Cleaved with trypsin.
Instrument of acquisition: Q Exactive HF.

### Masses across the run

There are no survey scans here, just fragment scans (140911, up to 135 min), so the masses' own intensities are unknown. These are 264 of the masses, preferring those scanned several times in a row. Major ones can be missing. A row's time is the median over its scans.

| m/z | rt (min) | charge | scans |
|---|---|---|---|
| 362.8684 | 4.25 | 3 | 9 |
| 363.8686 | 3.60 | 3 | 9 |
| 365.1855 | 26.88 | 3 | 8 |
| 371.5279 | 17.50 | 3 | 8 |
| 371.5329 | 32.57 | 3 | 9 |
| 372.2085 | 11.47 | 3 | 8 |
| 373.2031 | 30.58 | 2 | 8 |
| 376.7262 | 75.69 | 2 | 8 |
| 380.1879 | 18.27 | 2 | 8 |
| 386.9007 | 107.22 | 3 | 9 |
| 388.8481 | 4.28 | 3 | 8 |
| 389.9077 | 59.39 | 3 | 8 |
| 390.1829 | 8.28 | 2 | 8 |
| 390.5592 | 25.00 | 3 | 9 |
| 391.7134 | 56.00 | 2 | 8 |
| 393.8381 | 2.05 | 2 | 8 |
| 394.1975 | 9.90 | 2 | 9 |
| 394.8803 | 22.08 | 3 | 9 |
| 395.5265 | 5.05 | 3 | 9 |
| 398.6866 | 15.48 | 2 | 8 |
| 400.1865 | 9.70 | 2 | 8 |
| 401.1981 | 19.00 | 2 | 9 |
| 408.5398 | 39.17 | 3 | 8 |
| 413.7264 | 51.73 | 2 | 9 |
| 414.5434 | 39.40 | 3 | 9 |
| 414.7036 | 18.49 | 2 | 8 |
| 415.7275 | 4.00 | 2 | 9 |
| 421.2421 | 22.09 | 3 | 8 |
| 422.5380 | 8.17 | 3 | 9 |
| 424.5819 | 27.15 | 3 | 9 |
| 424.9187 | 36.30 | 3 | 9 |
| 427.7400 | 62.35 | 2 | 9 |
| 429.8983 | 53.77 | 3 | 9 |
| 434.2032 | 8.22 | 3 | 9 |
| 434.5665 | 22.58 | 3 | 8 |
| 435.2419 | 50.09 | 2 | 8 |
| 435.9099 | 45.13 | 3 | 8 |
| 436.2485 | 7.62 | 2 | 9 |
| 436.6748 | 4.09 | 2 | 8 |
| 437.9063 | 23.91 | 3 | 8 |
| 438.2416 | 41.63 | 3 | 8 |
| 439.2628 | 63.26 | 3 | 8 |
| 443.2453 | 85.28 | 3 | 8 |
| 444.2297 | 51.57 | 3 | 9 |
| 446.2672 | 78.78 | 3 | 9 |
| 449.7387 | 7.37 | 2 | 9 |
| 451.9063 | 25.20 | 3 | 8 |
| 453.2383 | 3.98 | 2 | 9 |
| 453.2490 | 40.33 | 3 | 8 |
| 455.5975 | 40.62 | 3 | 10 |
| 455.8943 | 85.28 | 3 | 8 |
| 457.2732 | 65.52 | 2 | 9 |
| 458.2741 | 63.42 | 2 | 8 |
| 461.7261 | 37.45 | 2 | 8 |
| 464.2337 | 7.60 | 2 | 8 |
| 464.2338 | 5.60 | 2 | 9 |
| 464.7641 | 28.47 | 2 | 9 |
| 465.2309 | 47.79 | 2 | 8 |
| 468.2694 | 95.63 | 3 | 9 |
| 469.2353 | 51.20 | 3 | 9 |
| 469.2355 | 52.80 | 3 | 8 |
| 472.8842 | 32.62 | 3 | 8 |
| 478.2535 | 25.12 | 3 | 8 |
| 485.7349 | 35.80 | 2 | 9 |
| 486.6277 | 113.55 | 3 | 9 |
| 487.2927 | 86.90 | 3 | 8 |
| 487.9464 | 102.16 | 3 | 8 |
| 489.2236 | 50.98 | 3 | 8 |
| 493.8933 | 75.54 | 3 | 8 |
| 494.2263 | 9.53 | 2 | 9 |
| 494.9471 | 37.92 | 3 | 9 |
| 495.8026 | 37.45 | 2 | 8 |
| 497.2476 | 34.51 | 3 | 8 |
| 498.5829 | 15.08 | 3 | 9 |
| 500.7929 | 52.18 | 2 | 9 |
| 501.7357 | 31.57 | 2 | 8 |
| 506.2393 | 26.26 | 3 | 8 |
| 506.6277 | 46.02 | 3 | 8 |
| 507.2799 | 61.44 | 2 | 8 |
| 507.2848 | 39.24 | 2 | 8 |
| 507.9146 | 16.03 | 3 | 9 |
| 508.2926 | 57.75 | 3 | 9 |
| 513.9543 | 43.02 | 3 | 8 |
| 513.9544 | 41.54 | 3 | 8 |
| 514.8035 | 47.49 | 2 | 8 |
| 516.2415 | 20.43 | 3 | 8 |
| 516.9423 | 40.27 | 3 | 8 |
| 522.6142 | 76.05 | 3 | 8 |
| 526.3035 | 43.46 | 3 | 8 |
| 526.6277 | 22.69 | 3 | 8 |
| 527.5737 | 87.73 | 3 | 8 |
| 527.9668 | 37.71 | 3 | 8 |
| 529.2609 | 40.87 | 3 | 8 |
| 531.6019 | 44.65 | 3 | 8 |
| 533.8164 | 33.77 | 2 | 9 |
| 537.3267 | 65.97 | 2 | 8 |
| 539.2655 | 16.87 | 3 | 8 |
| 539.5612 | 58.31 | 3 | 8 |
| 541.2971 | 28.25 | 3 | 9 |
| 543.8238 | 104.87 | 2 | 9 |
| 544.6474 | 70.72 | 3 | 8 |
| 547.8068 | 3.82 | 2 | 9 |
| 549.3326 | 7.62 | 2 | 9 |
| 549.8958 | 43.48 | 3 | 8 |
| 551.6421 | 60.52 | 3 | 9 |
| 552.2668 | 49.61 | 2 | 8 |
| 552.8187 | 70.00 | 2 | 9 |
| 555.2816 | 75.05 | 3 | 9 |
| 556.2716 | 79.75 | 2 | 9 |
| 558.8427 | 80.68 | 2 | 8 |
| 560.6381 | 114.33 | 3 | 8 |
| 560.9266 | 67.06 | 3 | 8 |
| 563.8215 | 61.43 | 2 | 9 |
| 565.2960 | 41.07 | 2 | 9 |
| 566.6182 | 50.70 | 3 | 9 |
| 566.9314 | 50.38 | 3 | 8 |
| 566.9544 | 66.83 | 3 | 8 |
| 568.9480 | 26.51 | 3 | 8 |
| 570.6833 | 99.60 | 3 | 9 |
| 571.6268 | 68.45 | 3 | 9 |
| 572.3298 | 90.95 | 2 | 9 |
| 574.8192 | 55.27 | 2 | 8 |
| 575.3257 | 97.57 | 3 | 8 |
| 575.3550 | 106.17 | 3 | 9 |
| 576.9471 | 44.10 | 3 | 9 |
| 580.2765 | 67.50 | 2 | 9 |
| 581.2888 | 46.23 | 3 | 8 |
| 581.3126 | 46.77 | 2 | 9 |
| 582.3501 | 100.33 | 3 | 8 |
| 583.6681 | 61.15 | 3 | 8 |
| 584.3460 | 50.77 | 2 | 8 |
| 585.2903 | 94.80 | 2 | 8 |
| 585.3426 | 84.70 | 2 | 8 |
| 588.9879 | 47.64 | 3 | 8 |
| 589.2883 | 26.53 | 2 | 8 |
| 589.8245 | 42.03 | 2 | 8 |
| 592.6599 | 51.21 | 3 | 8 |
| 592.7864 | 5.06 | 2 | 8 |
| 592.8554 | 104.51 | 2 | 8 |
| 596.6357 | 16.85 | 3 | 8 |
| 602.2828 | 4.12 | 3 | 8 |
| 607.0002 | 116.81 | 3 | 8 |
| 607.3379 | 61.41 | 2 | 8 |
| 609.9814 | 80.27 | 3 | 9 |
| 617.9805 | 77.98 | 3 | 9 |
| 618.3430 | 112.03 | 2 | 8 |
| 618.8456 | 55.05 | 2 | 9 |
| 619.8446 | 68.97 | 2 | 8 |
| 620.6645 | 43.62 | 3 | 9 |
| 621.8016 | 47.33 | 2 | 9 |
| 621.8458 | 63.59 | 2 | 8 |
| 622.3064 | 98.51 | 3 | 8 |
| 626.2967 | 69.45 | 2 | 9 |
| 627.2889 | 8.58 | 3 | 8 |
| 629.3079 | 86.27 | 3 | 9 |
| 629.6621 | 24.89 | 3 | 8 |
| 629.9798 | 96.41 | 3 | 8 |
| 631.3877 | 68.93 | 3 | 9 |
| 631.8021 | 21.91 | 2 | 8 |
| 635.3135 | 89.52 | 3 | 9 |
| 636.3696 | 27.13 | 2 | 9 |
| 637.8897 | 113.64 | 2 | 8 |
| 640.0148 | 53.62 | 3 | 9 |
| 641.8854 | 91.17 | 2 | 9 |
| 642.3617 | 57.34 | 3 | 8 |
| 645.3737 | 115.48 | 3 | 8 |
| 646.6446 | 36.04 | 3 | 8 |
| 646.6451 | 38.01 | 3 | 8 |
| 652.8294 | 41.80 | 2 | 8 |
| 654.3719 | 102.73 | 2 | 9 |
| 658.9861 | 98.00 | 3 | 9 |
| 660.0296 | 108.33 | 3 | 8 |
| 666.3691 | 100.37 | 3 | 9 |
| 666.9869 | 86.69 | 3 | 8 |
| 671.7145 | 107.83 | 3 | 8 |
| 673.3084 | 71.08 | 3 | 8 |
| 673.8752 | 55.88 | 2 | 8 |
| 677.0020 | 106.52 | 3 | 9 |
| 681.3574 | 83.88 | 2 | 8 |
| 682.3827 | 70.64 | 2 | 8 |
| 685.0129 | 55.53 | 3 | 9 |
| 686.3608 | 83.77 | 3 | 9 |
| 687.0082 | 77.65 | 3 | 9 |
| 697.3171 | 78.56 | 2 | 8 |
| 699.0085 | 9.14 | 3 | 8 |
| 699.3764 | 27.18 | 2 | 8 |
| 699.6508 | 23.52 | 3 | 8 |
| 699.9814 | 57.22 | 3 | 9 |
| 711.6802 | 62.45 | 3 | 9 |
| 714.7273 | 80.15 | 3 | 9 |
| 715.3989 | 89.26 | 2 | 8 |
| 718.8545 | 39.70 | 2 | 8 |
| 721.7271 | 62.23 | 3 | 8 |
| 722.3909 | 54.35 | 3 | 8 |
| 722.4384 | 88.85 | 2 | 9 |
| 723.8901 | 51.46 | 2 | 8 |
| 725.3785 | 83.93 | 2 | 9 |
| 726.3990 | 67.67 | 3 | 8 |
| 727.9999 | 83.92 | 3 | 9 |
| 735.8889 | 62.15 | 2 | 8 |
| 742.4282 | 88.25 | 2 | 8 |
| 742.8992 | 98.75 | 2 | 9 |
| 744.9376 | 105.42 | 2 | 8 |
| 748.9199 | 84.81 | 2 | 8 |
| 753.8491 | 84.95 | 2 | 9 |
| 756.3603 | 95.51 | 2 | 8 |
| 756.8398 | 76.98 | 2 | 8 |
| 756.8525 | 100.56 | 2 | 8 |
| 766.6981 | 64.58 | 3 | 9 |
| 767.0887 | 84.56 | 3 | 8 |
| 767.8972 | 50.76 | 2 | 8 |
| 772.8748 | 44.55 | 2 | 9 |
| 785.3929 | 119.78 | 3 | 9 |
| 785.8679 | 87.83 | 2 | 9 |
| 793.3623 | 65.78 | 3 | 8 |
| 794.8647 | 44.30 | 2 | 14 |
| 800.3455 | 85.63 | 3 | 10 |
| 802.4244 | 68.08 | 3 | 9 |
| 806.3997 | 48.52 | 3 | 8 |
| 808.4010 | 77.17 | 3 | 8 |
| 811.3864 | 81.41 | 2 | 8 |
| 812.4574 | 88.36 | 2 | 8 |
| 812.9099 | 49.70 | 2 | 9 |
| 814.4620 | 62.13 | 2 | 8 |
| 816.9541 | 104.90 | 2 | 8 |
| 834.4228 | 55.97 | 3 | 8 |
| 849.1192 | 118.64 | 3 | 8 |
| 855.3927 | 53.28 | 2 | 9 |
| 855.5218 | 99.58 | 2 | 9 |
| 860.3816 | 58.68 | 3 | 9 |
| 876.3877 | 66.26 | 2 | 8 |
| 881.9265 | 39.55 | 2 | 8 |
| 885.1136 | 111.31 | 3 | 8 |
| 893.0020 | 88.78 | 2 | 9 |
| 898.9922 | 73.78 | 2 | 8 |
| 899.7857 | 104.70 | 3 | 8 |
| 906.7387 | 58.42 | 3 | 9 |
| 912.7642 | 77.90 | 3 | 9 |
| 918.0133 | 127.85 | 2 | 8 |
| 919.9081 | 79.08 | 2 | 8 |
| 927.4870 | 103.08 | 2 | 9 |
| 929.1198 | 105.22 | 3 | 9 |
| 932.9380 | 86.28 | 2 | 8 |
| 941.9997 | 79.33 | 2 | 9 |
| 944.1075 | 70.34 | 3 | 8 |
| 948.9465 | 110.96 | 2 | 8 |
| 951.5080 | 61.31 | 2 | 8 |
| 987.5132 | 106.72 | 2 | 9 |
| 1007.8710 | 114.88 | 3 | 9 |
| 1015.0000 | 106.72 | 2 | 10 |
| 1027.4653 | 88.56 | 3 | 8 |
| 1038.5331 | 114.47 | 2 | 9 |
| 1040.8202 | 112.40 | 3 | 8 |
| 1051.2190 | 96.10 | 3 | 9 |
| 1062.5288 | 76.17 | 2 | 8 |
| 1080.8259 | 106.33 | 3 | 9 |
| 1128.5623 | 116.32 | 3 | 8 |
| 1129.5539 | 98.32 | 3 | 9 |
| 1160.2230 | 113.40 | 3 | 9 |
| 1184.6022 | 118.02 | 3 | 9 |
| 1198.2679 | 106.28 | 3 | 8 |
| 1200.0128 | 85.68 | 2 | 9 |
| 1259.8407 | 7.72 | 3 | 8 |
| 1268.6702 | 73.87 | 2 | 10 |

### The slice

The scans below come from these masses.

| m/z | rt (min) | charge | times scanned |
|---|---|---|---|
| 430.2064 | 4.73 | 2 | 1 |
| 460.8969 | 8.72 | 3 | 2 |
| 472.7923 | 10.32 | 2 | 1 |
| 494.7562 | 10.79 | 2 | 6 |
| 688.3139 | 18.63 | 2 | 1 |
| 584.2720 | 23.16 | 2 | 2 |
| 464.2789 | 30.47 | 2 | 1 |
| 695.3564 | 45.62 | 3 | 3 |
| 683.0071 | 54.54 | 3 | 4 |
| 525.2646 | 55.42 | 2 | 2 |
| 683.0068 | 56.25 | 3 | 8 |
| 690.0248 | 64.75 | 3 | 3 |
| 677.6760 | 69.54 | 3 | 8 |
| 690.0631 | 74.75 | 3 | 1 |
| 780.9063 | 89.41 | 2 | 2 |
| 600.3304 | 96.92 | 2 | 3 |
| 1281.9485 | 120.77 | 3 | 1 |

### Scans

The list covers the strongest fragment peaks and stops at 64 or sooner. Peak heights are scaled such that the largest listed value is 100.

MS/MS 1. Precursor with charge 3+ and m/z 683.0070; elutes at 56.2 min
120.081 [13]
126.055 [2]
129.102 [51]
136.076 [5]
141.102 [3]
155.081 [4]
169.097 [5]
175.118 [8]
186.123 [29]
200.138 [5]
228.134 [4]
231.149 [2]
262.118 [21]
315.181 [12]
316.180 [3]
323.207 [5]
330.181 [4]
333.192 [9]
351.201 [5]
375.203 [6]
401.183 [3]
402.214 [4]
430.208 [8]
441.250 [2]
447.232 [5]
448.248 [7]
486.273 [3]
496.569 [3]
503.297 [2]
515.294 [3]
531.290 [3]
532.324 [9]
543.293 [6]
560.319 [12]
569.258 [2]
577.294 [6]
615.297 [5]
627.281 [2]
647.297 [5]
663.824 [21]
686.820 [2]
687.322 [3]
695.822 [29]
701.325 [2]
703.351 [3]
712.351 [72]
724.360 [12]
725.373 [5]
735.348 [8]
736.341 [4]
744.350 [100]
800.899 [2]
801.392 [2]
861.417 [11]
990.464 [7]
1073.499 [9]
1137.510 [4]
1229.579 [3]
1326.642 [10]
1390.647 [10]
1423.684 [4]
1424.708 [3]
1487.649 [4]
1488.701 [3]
Candidate sequences:
* GKFNLPPGVM[Oxidation]EHFETATR - 99%
What each peak is: immonium F = 120.081; int PG = 155.081; b2-NH3 = 169.097; y1 = 175.118; b2 = 186.123; int NL-CO = 200.138; int NL = 228.134; int FN = 262.118; b3-H2O = 315.181; y3-NH3 = 330.181; b3 = 333.192; int PPGV = 351.201; int FNL = 375.203; int PGVM[Oxidation] = 401.183; b4-NH3 = 430.208; b4 = 447.232; y4 = 448.248; int KFNL = 503.297; a5 = 532.324; b5-NH3 = 543.293; b5 = 560.319; y9++ = 569.258; y5 = 577.294; y11-CH4SO++ = 615.297; int PPGVM[Oxidation]E = 627.281; y11++ = 647.297; y12-CH4SO++ = 663.824; y12-H2O++ = 686.820; y12-H2O++ M+1 = 687.322; y12++ = 695.822; y13-CH4SO++ = 712.351; y6 = 724.360; y13-H2O++ = 735.348; y13++ = 744.350; y14++ = 800.899; y7 = 861.417; y8 = 990.464; y9-CH4SO = 1073.499; y9 = 1137.510; y12-CH4SO = 1326.642; y12 = 1390.647

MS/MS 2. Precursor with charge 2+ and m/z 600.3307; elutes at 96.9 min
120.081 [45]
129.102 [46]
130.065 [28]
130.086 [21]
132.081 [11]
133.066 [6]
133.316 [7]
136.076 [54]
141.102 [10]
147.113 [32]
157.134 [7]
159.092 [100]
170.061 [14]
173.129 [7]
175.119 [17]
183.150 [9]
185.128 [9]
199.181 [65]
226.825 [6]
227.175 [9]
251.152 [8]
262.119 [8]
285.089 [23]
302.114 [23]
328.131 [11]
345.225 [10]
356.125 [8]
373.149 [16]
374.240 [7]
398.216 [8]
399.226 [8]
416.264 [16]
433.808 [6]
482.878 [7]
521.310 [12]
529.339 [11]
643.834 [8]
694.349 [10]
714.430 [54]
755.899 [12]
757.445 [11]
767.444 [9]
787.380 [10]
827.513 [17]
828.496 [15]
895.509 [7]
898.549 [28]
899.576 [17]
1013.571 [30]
Candidate sequences:
* WDALNALAIGR - 99%
What each peak is: immonium W = 159.092; y1 = 175.119; b2 = 302.114; y3 = 345.225; b3 = 373.149; y4 = 416.264; y5 = 529.339; y7 = 714.430; y8 = 827.513; y9 = 898.549; y10 = 1013.571

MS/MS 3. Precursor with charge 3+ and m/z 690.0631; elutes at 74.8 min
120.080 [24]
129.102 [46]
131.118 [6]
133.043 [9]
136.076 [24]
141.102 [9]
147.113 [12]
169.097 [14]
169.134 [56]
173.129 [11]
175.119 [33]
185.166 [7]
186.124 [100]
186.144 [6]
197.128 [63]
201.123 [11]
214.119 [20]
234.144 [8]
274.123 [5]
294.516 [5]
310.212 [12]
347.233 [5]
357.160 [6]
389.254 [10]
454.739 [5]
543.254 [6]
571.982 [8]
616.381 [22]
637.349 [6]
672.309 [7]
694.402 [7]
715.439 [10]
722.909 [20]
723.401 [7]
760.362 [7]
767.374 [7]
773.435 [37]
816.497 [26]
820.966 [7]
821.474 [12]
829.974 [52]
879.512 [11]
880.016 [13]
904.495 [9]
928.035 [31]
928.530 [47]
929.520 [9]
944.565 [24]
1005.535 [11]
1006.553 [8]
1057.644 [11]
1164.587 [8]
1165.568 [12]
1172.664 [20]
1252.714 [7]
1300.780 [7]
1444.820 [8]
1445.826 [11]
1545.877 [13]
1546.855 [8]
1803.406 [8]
Candidate sequences:
* NVPVITGSKDLQTVNITLR - 99%
What each peak is: int VP-CO = 169.134; int TV-CO = 173.129; y1 = 175.119; a2 = 186.124; int VP = 197.128; int TV = 201.123; b2 = 214.119; int PVI = 310.212; y3 = 389.254; y5 = 616.381; y12++ = 694.402; y6 = 715.439; y13++ = 722.909; y14++ = 773.435; y7 = 816.497; y15-H2O++ = 820.966; y15-NH3++ = 821.474; y15++ = 829.974; y16++ = 879.512; y16++ M+1 = 880.016; y17++ = 928.035; y17++ M+1 = 928.530; y8 = 944.565; y9 = 1057.644; y10 = 1172.664; b12 = 1252.714; y11 = 1300.780; y13 = 1444.820; y13 M+1 = 1445.826; y14 = 1545.877

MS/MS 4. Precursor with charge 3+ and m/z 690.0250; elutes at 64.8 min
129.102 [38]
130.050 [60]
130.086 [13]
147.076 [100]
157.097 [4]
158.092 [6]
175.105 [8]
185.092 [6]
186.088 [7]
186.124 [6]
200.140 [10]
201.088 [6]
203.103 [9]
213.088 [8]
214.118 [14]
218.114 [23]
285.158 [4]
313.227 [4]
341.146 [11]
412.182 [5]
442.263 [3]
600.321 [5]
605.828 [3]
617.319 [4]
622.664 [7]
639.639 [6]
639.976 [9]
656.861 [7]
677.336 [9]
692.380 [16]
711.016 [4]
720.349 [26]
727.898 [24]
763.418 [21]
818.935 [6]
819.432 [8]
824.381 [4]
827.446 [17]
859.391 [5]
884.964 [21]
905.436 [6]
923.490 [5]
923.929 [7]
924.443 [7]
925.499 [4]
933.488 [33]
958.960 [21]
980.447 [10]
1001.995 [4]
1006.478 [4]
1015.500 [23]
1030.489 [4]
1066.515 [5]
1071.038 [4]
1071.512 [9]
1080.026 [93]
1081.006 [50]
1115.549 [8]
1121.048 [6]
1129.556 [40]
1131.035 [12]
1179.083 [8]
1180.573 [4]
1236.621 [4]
Candidate sequences:
* TTPDQAAAIMQPLGEVNRR - 90%
What each peak is: y1-NH3 = 158.092; a2 = 175.105; b2-H2O = 185.092; b2 = 203.103; int AAA = 214.118; int PDQ = 341.146; int PDQA = 412.182; y10++ = 600.321; y17+++ = 622.664; y11++ = 656.861; y12++ = 692.380; y13++ = 727.898; y14++ = 763.418; y15-NH3++ = 818.935; y15-NH3++ M+1 = 819.432; y15++ = 827.446; y16++ = 884.964; y17++ = 933.488

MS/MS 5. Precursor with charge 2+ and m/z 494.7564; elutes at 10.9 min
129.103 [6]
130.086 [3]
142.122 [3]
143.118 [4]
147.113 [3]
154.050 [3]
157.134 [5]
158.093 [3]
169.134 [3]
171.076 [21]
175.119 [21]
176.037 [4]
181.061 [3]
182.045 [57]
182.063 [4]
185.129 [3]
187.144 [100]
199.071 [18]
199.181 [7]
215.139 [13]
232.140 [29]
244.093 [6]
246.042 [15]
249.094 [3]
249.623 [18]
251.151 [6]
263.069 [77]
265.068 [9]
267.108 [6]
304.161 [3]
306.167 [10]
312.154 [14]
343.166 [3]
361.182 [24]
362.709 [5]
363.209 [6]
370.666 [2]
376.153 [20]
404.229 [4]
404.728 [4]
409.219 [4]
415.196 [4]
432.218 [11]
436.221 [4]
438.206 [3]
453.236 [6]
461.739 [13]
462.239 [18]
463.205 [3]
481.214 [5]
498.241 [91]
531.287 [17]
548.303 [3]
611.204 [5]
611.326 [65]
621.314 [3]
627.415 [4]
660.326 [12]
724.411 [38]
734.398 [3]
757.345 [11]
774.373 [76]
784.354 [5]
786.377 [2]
Candidate sequences:
* TLNEVQER - 99%
What each peak is: y1-NH3 = 158.093; y1 = 175.119; a2 = 187.144; b2 = 215.139; y2 = 304.161; b3-NH3 = 312.154; y3-NH3 = 415.196; y3 = 432.218; y4 = 531.287; y5 = 660.326; y6-NH3 = 757.345; y6 = 774.373

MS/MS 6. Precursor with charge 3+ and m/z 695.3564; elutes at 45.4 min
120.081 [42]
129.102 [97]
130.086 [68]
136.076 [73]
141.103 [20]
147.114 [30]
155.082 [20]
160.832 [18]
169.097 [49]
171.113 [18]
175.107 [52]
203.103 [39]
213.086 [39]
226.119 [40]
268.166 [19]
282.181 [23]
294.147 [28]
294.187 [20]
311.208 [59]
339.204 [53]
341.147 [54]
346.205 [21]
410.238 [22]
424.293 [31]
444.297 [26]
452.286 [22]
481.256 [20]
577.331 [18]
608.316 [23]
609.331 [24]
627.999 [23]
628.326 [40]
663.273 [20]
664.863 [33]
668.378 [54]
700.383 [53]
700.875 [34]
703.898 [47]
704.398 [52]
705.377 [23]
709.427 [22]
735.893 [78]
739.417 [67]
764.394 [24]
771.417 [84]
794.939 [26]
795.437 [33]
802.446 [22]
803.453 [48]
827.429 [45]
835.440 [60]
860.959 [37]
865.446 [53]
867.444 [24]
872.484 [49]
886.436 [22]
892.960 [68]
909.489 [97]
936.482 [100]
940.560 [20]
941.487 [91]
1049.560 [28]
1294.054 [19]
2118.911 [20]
Relative to scan 4, this peptide measures about 15.99 Da heavier. Recurring here: scan 4's b2. Shifted by that mass, divided by the ion's charge: that scan's y10++ to 608.316, y11++ to 664.863, y12++ to 700.383, y13++ to 735.893, y14++ to 771.417.
Candidate sequences:
* TTPDQAAAIM[Oxidation]QPLGEVNRR - 90%
What each peak is: a2 = 175.107; b2 = 203.103; int PDQ = 341.147; y10++ = 608.316; y11++ = 664.863; y12-CH4SO++ = 668.378; y12++ = 700.383; y13-CH4SO++ = 703.898; y13-CH4SO++ M+1 = 704.398; y13++ = 735.893; y14-CH4SO++ = 739.417; y14++ = 771.417; y15++ = 835.440; y16-CH4SO++ = 860.959; y16++ = 892.960; y17-CH4SO++ = 909.489; y17++ = 941.487
Likely interfering peptide: LGPALATGNTVVM[Oxidation]K (2+), giving y1 = 147.114; b2 = 171.113; b3 = 268.166; y2 = 294.147; b4 = 339.204; b5 = 452.286; b9 = 795.437; y8 = 865.446; y9 = 936.482

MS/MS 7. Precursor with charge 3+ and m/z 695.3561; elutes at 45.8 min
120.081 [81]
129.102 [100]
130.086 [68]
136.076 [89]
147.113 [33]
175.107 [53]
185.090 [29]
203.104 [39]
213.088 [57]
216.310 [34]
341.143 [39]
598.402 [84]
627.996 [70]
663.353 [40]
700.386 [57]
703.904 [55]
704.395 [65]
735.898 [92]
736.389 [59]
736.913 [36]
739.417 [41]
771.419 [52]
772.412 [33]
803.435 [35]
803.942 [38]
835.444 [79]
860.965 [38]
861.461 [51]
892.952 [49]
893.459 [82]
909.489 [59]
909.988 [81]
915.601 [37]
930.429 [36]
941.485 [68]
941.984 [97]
Same precursor as scan 6 and at about the same time. Shared peaks include that scan's b2, y12++, y13++, y14++, y15++, y16++ and y17++.
Candidate sequences:
* TTPDQAAAIM[Oxidation]QPLGEVNRR - 90%
What each peak is: a2 = 175.107; b2-H2O = 185.090; b2 = 203.104; y17+++ = 627.996; y12++ = 700.386; y13++ = 735.898; y14-CH4SO++ = 739.417; y14++ = 771.419; y15++ = 835.444; y16-CH4SO++ = 860.965; y16-CH4SO++ M+1 = 861.461; y16++ = 892.952; y16++ M+1 = 893.459; y17-CH4SO++ = 909.489; y17-CH4SO++ M+1 = 909.988; y17++ = 941.485; y17++ M+1 = 941.984

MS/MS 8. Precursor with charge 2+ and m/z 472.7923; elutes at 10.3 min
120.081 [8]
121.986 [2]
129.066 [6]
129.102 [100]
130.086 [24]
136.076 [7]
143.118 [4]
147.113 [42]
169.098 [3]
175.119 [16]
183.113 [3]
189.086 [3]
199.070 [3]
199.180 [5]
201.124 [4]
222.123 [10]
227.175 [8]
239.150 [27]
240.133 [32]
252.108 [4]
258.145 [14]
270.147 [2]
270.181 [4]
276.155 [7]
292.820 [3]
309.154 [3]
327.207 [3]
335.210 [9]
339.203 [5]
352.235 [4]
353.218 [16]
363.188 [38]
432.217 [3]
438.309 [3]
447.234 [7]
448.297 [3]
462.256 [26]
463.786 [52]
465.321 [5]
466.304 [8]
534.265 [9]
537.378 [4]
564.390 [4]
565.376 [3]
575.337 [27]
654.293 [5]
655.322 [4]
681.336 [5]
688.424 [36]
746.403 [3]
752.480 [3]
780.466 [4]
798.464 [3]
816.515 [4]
Candidate sequences:
* QKLLVSEK - 99%
What each peak is: y1-H2O = 129.102; y1-NH3 = 130.086; y1 = 147.113; int LL-CO = 199.180; int LL = 227.175; b2-H2O = 239.150; b2-NH3 = 240.133; y2-H2O = 258.145; y2 = 276.155; b3-H2O = 352.235; b3-NH3 = 353.218; y3 = 363.188; y4 = 462.256; precursor-H2O++ = 463.786; b4-H2O = 465.321; b4-NH3 = 466.304; b5-H2O = 564.390; b5-NH3 = 565.376; y5 = 575.337; y6 = 688.424; b7-H2O = 780.466; b7 = 798.464; y7 = 816.515

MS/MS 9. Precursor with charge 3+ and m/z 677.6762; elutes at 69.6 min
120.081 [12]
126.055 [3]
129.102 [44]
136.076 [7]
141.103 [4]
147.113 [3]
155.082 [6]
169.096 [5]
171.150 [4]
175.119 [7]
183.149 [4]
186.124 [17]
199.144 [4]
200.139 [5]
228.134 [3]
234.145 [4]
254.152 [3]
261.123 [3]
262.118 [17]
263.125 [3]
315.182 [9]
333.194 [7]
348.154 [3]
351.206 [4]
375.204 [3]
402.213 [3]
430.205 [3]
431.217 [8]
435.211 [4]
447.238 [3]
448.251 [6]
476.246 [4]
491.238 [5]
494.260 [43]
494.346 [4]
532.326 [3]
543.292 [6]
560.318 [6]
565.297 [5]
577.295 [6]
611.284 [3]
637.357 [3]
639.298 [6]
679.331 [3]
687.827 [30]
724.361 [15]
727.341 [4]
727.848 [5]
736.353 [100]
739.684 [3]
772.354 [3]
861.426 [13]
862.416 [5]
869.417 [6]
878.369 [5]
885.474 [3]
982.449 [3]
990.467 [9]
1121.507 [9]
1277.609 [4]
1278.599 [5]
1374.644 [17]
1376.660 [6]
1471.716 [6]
Against scan 1, this peptide measures about 15.99 Da lighter. The peaks in common include scan 1's b4, b5, y1, y4, y5, y6, y7 and y8. Shifted by that mass, divided by the ion's charge: that scan's y9 to 1121.507, y11++ to 639.298, y12 to 1374.644, y12++ to 687.827, y13++ to 736.353.
Candidate sequences:
* GKFNLPPGVMEHFETATR - 99%
What each peak is: immonium F = 120.081; int PG = 155.082; b2-NH3 = 169.096; y1 = 175.119; b2 = 186.124; int NL-CO = 200.139; int NL = 228.134; int PGV = 254.152; int FN = 262.118; b3-H2O = 315.182; b3 = 333.194; int PPGV = 351.206; int FNL = 375.204; b4-NH3 = 430.205; y7++ = 431.217; b4 = 447.238; y4 = 448.251; a5 = 532.326; b5-NH3 = 543.292; b5 = 560.318; y5 = 577.295; int PPGVME = 611.284; y11++ = 639.298; y12++ = 687.827; y6 = 724.361; y13-H2O++ = 727.341; y13-NH3++ = 727.848; y13++ = 736.353; y7 = 861.426; b16-H2O++ = 869.417; y8 = 990.467; y9 = 1121.507; y11 = 1277.609; y12 = 1374.644; y13 = 1471.716

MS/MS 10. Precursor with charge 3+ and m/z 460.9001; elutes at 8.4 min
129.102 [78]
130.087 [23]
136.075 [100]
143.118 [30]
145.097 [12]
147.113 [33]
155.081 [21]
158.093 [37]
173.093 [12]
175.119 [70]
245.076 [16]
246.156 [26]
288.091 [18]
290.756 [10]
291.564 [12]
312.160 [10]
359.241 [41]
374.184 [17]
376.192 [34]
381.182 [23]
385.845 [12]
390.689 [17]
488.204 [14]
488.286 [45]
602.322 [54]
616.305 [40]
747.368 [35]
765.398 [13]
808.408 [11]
Candidate sequences:
* SDREKYNELAR - 99%
What each peak is: immonium Y = 136.075; y1-NH3 = 158.093; y1 = 175.119; y2 = 246.156; y3 = 359.241; b6-H2O++ = 381.182; b4 = 488.204; y4 = 488.286; y5 = 602.322; b5 = 616.305; y6-H2O = 747.368; y6 = 765.398

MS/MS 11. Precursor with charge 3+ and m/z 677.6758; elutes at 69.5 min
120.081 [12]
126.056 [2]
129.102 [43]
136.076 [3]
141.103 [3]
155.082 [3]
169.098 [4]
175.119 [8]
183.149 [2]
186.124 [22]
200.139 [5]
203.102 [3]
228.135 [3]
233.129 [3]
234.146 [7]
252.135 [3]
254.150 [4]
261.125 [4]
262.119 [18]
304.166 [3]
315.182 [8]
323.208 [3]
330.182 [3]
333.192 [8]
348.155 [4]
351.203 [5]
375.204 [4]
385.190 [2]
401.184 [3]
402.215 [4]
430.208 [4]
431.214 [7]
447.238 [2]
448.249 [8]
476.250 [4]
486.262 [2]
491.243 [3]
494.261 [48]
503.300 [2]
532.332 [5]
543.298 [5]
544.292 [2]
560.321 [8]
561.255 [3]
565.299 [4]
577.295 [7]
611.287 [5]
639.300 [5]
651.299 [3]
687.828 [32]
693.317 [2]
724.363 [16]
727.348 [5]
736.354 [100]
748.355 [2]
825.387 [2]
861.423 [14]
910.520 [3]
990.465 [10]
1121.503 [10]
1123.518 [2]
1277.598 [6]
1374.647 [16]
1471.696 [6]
The same precursor as scan 9 and at about the same time. Recurring here: that scan's y8, y9, y11, y11++, y12, y12++, y13 and y13++.
Candidate sequences:
* GKFNLPPGVMEHFETATR - 99%
What each peak is: immonium F = 120.081; int PG = 155.082; b2-NH3 = 169.098; y1 = 175.119; b2 = 186.124; int NL-CO = 200.139; int NL = 228.135; int PPG = 252.135; int PGV = 254.150; int FN = 262.119; b3-H2O = 315.182; b3 = 333.192; int PPGV = 351.203; int FNL = 375.204; int PGVM = 385.190; b4-NH3 = 430.208; y7++ = 431.214; b4 = 447.238; y4 = 448.249; int KFNL = 503.300; b5-NH3 = 543.298; b5 = 560.321; y9++ = 561.255; y5 = 577.295; int PPGVME = 611.287; y11++ = 639.300; y12++ = 687.828; y6 = 724.363; y13-H2O++ = 727.348; y13++ = 736.354; y7 = 861.423; b9 = 910.520; y8 = 990.465; y9 = 1121.503; y11 = 1277.598; y12 = 1374.647; y13 = 1471.696

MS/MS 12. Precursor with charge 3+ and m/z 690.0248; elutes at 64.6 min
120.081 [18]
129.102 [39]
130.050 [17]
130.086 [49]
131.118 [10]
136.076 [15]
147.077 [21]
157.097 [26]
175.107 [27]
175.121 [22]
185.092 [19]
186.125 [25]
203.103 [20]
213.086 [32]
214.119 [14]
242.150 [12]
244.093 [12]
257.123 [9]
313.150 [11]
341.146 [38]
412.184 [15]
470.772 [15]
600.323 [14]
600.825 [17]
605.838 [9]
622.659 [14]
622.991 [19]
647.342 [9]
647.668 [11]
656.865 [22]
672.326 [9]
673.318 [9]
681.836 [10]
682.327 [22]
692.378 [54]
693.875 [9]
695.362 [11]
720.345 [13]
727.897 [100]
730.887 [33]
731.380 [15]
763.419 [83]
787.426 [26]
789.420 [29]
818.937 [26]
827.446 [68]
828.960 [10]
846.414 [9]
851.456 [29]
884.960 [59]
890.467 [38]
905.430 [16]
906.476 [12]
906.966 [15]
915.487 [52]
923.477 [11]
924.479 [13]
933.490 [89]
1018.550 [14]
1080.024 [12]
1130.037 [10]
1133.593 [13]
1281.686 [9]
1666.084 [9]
Same precursor as scan 4 and at about the same time. The peaks in common include that scan's y11++, y12++, y13++, y14++, y15++, y16++, y17++ and y17+++.
Candidate sequences:
* TTPDQAAAIMQPLGEVNRR - 99%
What each peak is: a2 = 175.107; y1 = 175.121; b2-H2O = 185.092; int VN-CO = 186.125; b2 = 203.103; int PD = 213.086; int VN = 214.119; int DQ = 244.093; int PDQ = 341.146; int PDQA = 412.184; y8++ = 470.772; y10++ = 600.323; y10++ M+1 = 600.825; y17+++ = 622.659; y17+++ M+1 = 622.991; y11++ = 656.865; y12++ = 692.378; y13++ = 727.897; y14++ = 763.419; y15-NH3++ = 818.937; y15++ = 827.446; y16++ = 884.960; y17-H2O++ = 924.479; y17++ = 933.490

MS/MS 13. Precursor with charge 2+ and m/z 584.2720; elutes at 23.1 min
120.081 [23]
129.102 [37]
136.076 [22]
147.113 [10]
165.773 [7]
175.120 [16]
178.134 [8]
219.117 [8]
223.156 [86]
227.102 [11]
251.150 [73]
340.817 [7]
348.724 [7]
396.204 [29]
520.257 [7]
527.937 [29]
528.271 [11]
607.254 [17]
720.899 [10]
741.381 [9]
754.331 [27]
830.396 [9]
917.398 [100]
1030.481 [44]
Candidate sequences:
* HLYFGGC[Carbamidomethyl]GTR - 99%
What each peak is: immonium F = 120.081; immonium Y = 136.076; y1 = 175.120; a2 = 223.156; b2 = 251.150; b3-H2O = 396.204; y6 = 607.254; y7 = 754.331; y8 = 917.398; y9 = 1030.481

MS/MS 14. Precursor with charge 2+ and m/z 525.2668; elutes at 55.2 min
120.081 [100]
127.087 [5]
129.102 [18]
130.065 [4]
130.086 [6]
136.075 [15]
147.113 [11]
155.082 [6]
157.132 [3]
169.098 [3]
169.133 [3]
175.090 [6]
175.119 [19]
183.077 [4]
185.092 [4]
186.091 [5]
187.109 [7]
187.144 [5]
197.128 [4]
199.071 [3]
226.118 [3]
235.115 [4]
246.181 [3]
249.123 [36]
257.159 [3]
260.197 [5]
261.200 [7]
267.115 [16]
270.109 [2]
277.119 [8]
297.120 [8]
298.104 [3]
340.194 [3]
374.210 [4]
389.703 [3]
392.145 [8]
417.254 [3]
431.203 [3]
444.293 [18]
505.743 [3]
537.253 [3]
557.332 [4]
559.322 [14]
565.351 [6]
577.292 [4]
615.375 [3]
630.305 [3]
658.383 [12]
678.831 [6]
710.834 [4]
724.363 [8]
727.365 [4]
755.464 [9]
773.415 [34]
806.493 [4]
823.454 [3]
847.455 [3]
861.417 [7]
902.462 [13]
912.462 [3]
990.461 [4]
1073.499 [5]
Candidate sequences:
* FEDVDGIVR - 99%
What each peak is: immonium F = 120.081; y1 = 175.119; a2 = 249.123; y2-NH3 = 257.159; b2 = 277.119; b3 = 392.145; y4 = 444.293; y5 = 559.322; y6 = 658.383; y7 = 773.415; y8 = 902.462

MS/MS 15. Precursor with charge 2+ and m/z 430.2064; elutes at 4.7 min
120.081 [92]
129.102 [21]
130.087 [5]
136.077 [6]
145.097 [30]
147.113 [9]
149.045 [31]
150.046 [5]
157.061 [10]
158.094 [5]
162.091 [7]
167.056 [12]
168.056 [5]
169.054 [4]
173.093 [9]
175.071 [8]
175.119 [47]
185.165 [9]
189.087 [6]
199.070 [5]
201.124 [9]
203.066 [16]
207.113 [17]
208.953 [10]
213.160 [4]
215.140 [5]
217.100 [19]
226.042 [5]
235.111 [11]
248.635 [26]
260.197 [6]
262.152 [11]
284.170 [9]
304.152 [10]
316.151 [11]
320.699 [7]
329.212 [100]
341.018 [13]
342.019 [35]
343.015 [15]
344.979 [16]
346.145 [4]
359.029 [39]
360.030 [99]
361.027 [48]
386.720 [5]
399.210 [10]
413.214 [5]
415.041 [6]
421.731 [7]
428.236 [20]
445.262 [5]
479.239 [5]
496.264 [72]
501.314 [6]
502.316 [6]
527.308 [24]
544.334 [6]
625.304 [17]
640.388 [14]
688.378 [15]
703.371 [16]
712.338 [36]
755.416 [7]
Candidate sequences:
* FSEPHSR - 99%
What each peak is: immonium F = 120.081; y1-NH3 = 158.094; y1 = 175.119; a2 = 207.113; b2-H2O = 217.100; b2 = 235.111; y4++ = 248.635; y2 = 262.152; y5-H2O++ = 304.152; y3 = 399.210; y4-NH3 = 479.239; y4 = 496.264; y5 = 625.304; y6 = 712.338

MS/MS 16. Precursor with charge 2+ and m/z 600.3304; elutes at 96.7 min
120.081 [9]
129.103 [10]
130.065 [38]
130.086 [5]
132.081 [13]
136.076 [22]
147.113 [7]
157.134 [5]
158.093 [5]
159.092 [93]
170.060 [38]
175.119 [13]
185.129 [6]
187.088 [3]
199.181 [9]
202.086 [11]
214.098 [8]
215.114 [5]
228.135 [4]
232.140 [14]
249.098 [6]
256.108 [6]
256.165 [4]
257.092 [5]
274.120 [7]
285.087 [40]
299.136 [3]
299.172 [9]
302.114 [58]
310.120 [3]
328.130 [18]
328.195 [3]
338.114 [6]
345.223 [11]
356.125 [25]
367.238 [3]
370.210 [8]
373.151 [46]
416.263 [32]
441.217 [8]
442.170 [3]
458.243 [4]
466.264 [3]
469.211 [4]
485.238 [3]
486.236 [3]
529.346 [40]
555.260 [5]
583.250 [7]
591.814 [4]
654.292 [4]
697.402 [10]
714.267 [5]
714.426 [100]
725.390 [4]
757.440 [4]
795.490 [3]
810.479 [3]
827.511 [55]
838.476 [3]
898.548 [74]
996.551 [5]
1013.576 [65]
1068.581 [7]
Same precursor as scan 2 and at about the same time. The peaks in common include scan 2's y1, y3, y4, y5, y7, y8, y9 and y10.
Candidate sequences:
* WDALNALAIGR - 99%
What each peak is: int AL-CO = 157.134; y1-NH3 = 158.093; immonium W = 159.092; y1 = 175.119; int AL = 185.129; y2-NH3 = 215.114; int LN = 228.135; y2 = 232.140; int ALA = 256.165; a2 = 274.120; int ALN = 299.172; b2 = 302.114; y3-NH3 = 328.195; y3 = 345.223; int ALNA = 370.210; b3 = 373.151; y4 = 416.263; a4 = 458.243; b4 = 486.236; y5 = 529.346; b5-NH3 = 583.250; precursor-NH3++ = 591.814; b6-NH3 = 654.292; y7-NH3 = 697.402; y7 = 714.426; y8-NH3 = 810.479; y8 = 827.511; y9 = 898.548; y10-NH3 = 996.551; y10 = 1013.576

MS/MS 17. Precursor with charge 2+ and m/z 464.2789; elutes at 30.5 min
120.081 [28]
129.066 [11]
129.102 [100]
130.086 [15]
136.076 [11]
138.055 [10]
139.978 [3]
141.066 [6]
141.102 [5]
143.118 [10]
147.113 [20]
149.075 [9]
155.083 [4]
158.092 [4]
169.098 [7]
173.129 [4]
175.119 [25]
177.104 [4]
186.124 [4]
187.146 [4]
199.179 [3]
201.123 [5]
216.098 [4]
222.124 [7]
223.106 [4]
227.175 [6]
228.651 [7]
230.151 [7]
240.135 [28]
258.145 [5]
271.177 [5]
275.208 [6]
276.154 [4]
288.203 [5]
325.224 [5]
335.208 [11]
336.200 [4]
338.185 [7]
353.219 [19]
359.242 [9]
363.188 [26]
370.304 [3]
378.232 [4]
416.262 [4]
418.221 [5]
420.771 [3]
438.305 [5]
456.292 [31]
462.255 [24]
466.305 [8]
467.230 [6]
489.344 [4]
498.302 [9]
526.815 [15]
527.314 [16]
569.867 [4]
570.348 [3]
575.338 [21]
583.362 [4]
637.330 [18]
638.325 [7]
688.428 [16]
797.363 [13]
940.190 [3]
Against scan 8, the neutral mass is about 17.03 Da lighter. Shared peaks include scan 8's y1, y2, y3, y4, y5 and y6.
Candidate sequences:
* [Gln->pyro-Glu]-QKLLVSEK - 99%
What each peak is: y1-H2O = 129.102; y1-NH3 = 130.086; y1 = 147.113; b2-H2O = 222.124; b2-NH3 = 223.106; b2 = 240.135; y2-H2O = 258.145; y2 = 276.154; a3 = 325.224; b3-H2O = 335.208; y6-NH3++ = 336.200; b3 = 353.219; y3 = 363.188; a4 = 438.305; y4 = 462.255; b4 = 466.305; y5 = 575.338; y6 = 688.428

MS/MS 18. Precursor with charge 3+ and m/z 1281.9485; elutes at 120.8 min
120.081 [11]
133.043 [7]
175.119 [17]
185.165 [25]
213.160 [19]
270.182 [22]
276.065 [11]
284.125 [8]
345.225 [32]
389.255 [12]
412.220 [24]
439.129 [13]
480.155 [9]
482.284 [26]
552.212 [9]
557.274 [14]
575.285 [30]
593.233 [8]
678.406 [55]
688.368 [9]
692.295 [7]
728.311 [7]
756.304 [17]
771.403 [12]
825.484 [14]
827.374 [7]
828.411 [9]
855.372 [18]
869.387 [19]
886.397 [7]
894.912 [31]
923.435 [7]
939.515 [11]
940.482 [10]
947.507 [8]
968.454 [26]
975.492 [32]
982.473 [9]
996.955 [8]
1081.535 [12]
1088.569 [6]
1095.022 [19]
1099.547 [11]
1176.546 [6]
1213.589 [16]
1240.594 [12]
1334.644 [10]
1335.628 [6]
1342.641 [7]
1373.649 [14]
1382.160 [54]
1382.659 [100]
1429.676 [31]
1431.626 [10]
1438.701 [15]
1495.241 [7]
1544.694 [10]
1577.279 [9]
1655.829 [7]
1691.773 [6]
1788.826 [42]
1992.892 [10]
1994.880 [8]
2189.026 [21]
Candidate sequences:
* VLGFC[Carbamidomethyl]DYLLPADKYPVGFPFDSENC[Carbamidomethyl]NFPVHGLR - 99%
What each peak is: immonium F = 120.081; immonium C(cam) = 133.043; y1 = 175.119; a2 = 185.165; b2 = 213.160; b3 = 270.182; int C[Carbamidomethyl]D = 276.065; int PAD = 284.125; y3 = 345.225; int PADK = 412.220; int C[Carbamidomethyl]DY = 439.129; int GFC[Carbamidomethyl]D = 480.155; y4 = 482.284; int C[Carbamidomethyl]DYL = 552.212; int PADKY = 575.285; y6 = 678.406; y7 = 825.484; a7 = 827.374; b14++ = 828.411; b7 = 855.372; y15-NH3++ = 886.397; y15++ = 894.912; y8 = 939.515; b8 = 968.454; y17++ = 996.955; b9 = 1081.535; y19++ = 1095.022; y9 = 1099.547; y20++ = 1176.546; y10 = 1213.589; y21++ = 1240.594; y11 = 1342.641; y24-NH3++ = 1373.649; y24++ = 1382.160; y24++ M+1 = 1382.659; y12 = 1429.676; y25++ = 1438.701; y26++ = 1495.241; y13 = 1544.694; b14 = 1655.829; y14 = 1691.773; y15 = 1788.826; y17 = 1992.892; y19 = 2189.026

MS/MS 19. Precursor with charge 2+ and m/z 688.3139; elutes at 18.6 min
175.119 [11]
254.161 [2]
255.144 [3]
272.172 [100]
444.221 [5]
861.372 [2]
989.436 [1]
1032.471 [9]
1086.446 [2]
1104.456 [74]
Candidate sequences:
* GGESGSADTARDPR - 60%
What each peak is: y1 = 175.119; y2-H2O = 254.161; y2-NH3 = 255.144; y2 = 272.172; int DTAR = 444.221; b11 = 989.436; b12-H2O = 1086.446; b12 = 1104.456

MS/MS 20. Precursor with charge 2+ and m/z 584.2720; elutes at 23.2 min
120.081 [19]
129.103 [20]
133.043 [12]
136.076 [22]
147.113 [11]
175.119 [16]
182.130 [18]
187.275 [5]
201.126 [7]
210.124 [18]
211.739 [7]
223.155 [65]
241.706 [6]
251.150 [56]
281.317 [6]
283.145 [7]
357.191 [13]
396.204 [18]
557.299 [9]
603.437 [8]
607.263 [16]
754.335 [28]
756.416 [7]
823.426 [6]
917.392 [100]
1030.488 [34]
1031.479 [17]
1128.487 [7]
Same precursor as scan 13 and at about the same time. Shared peaks include scan 13's b2, y1, y6, y7, y8 and y9.
Candidate sequences:
* HLYFGGC[Carbamidomethyl]GTR - 99%
What each peak is: immonium F = 120.081; immonium C(cam) = 133.043; immonium Y = 136.076; y1 = 175.119; a2 = 223.155; b2 = 251.150; b3-H2O = 396.204; y6 = 607.263; y7 = 754.335; y8 = 917.392; y9 = 1030.488

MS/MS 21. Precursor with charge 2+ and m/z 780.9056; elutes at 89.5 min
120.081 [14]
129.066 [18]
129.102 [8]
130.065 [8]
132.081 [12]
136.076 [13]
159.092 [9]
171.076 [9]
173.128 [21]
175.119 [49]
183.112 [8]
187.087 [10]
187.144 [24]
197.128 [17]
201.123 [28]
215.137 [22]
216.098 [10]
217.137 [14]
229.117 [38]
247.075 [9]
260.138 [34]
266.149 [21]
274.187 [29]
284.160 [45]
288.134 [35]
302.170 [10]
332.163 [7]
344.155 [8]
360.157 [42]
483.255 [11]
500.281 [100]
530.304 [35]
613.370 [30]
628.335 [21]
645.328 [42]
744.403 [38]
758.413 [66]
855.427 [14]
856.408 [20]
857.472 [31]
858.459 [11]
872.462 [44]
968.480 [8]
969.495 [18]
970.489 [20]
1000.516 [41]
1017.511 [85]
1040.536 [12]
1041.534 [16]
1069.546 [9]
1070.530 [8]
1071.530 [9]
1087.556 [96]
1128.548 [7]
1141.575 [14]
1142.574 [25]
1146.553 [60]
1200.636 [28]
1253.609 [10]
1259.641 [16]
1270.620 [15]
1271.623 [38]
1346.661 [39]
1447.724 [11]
Candidate sequences: no peptide assigned

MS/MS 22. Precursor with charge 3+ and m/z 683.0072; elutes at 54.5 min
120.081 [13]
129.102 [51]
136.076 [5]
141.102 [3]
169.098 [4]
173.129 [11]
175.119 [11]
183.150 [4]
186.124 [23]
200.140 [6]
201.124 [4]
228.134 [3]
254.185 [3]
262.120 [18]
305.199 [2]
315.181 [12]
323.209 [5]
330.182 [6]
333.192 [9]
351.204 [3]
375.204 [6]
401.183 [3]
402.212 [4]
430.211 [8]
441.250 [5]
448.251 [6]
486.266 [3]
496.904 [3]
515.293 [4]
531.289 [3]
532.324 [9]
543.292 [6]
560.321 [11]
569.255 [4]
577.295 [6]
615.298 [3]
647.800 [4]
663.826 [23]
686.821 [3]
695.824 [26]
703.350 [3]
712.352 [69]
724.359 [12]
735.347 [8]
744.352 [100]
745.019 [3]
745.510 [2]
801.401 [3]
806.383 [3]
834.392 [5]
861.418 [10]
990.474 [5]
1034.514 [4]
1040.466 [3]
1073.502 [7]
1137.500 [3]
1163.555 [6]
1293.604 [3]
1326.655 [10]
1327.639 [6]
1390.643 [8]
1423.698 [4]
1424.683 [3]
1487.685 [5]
Same precursor as scan 1, but 2 min earlier. Recurring here: that scan's y6, y7, y8, y9, y9++, y12, y12++ and y13++.
Candidate sequences:
* GKFNLPPGVM[Oxidation]EHFETATR - 99%
What each peak is: immonium F = 120.081; b2-NH3 = 169.098; y1 = 175.119; b2 = 186.124; int NL-CO = 200.140; int NL = 228.134; int FN = 262.120; a3 = 305.199; b3-H2O = 315.181; y3-NH3 = 330.182; b3 = 333.192; int PPGV = 351.204; int FNL = 375.204; int PGVM[Oxidation] = 401.183; b4-NH3 = 430.211; y4 = 448.251; a5 = 532.324; b5-NH3 = 543.292; b5 = 560.321; y9++ = 569.255; y5 = 577.295; y12-CH4SO++ = 663.826; y12-H2O++ = 686.821; y12++ = 695.824; y13-CH4SO++ = 712.352; y6 = 724.359; y13-H2O++ = 735.347; y13++ = 744.352; y7 = 861.418; y8 = 990.474; y9-CH4SO = 1073.502; y9 = 1137.500; y11 = 1293.604; y12 = 1390.643; y13-CH4SO = 1423.698; y13 = 1487.685

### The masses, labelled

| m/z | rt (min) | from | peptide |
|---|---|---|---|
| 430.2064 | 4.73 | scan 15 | FSEPHSR |
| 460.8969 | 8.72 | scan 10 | SDREKYNELAR |
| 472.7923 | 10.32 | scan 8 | QKLLVSEK |
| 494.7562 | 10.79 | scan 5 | TLNEVQER |
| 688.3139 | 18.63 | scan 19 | GGESGSADTARDPR (uncertain) |
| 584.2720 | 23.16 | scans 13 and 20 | HLYFGGC[Carbamidomethyl]GTR |
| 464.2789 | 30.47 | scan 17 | [Gln->pyro-Glu]-QKLLVSEK |
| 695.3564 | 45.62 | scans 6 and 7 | TTPDQAAAIM[Oxidation]QPLGEVNRR |
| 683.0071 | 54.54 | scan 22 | GKFNLPPGVM[Oxidation]EHFETATR |
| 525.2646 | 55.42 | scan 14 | FEDVDGIVR |
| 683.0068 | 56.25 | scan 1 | GKFNLPPGVM[Oxidation]EHFETATR |
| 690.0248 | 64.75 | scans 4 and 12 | TTPDQAAAIMQPLGEVNRR |
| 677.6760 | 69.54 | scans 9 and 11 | GKFNLPPGVMEHFETATR |
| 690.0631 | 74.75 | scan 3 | NVPVITGSKDLQTVNITLR |
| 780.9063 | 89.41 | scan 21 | unknown |
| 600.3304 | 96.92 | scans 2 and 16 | WDALNALAIGR |
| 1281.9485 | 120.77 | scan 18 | VLGFC[Carbamidomethyl]DYLLPADKYPVGFPFDSENC[Carbamidomethyl]NFPVHGLR |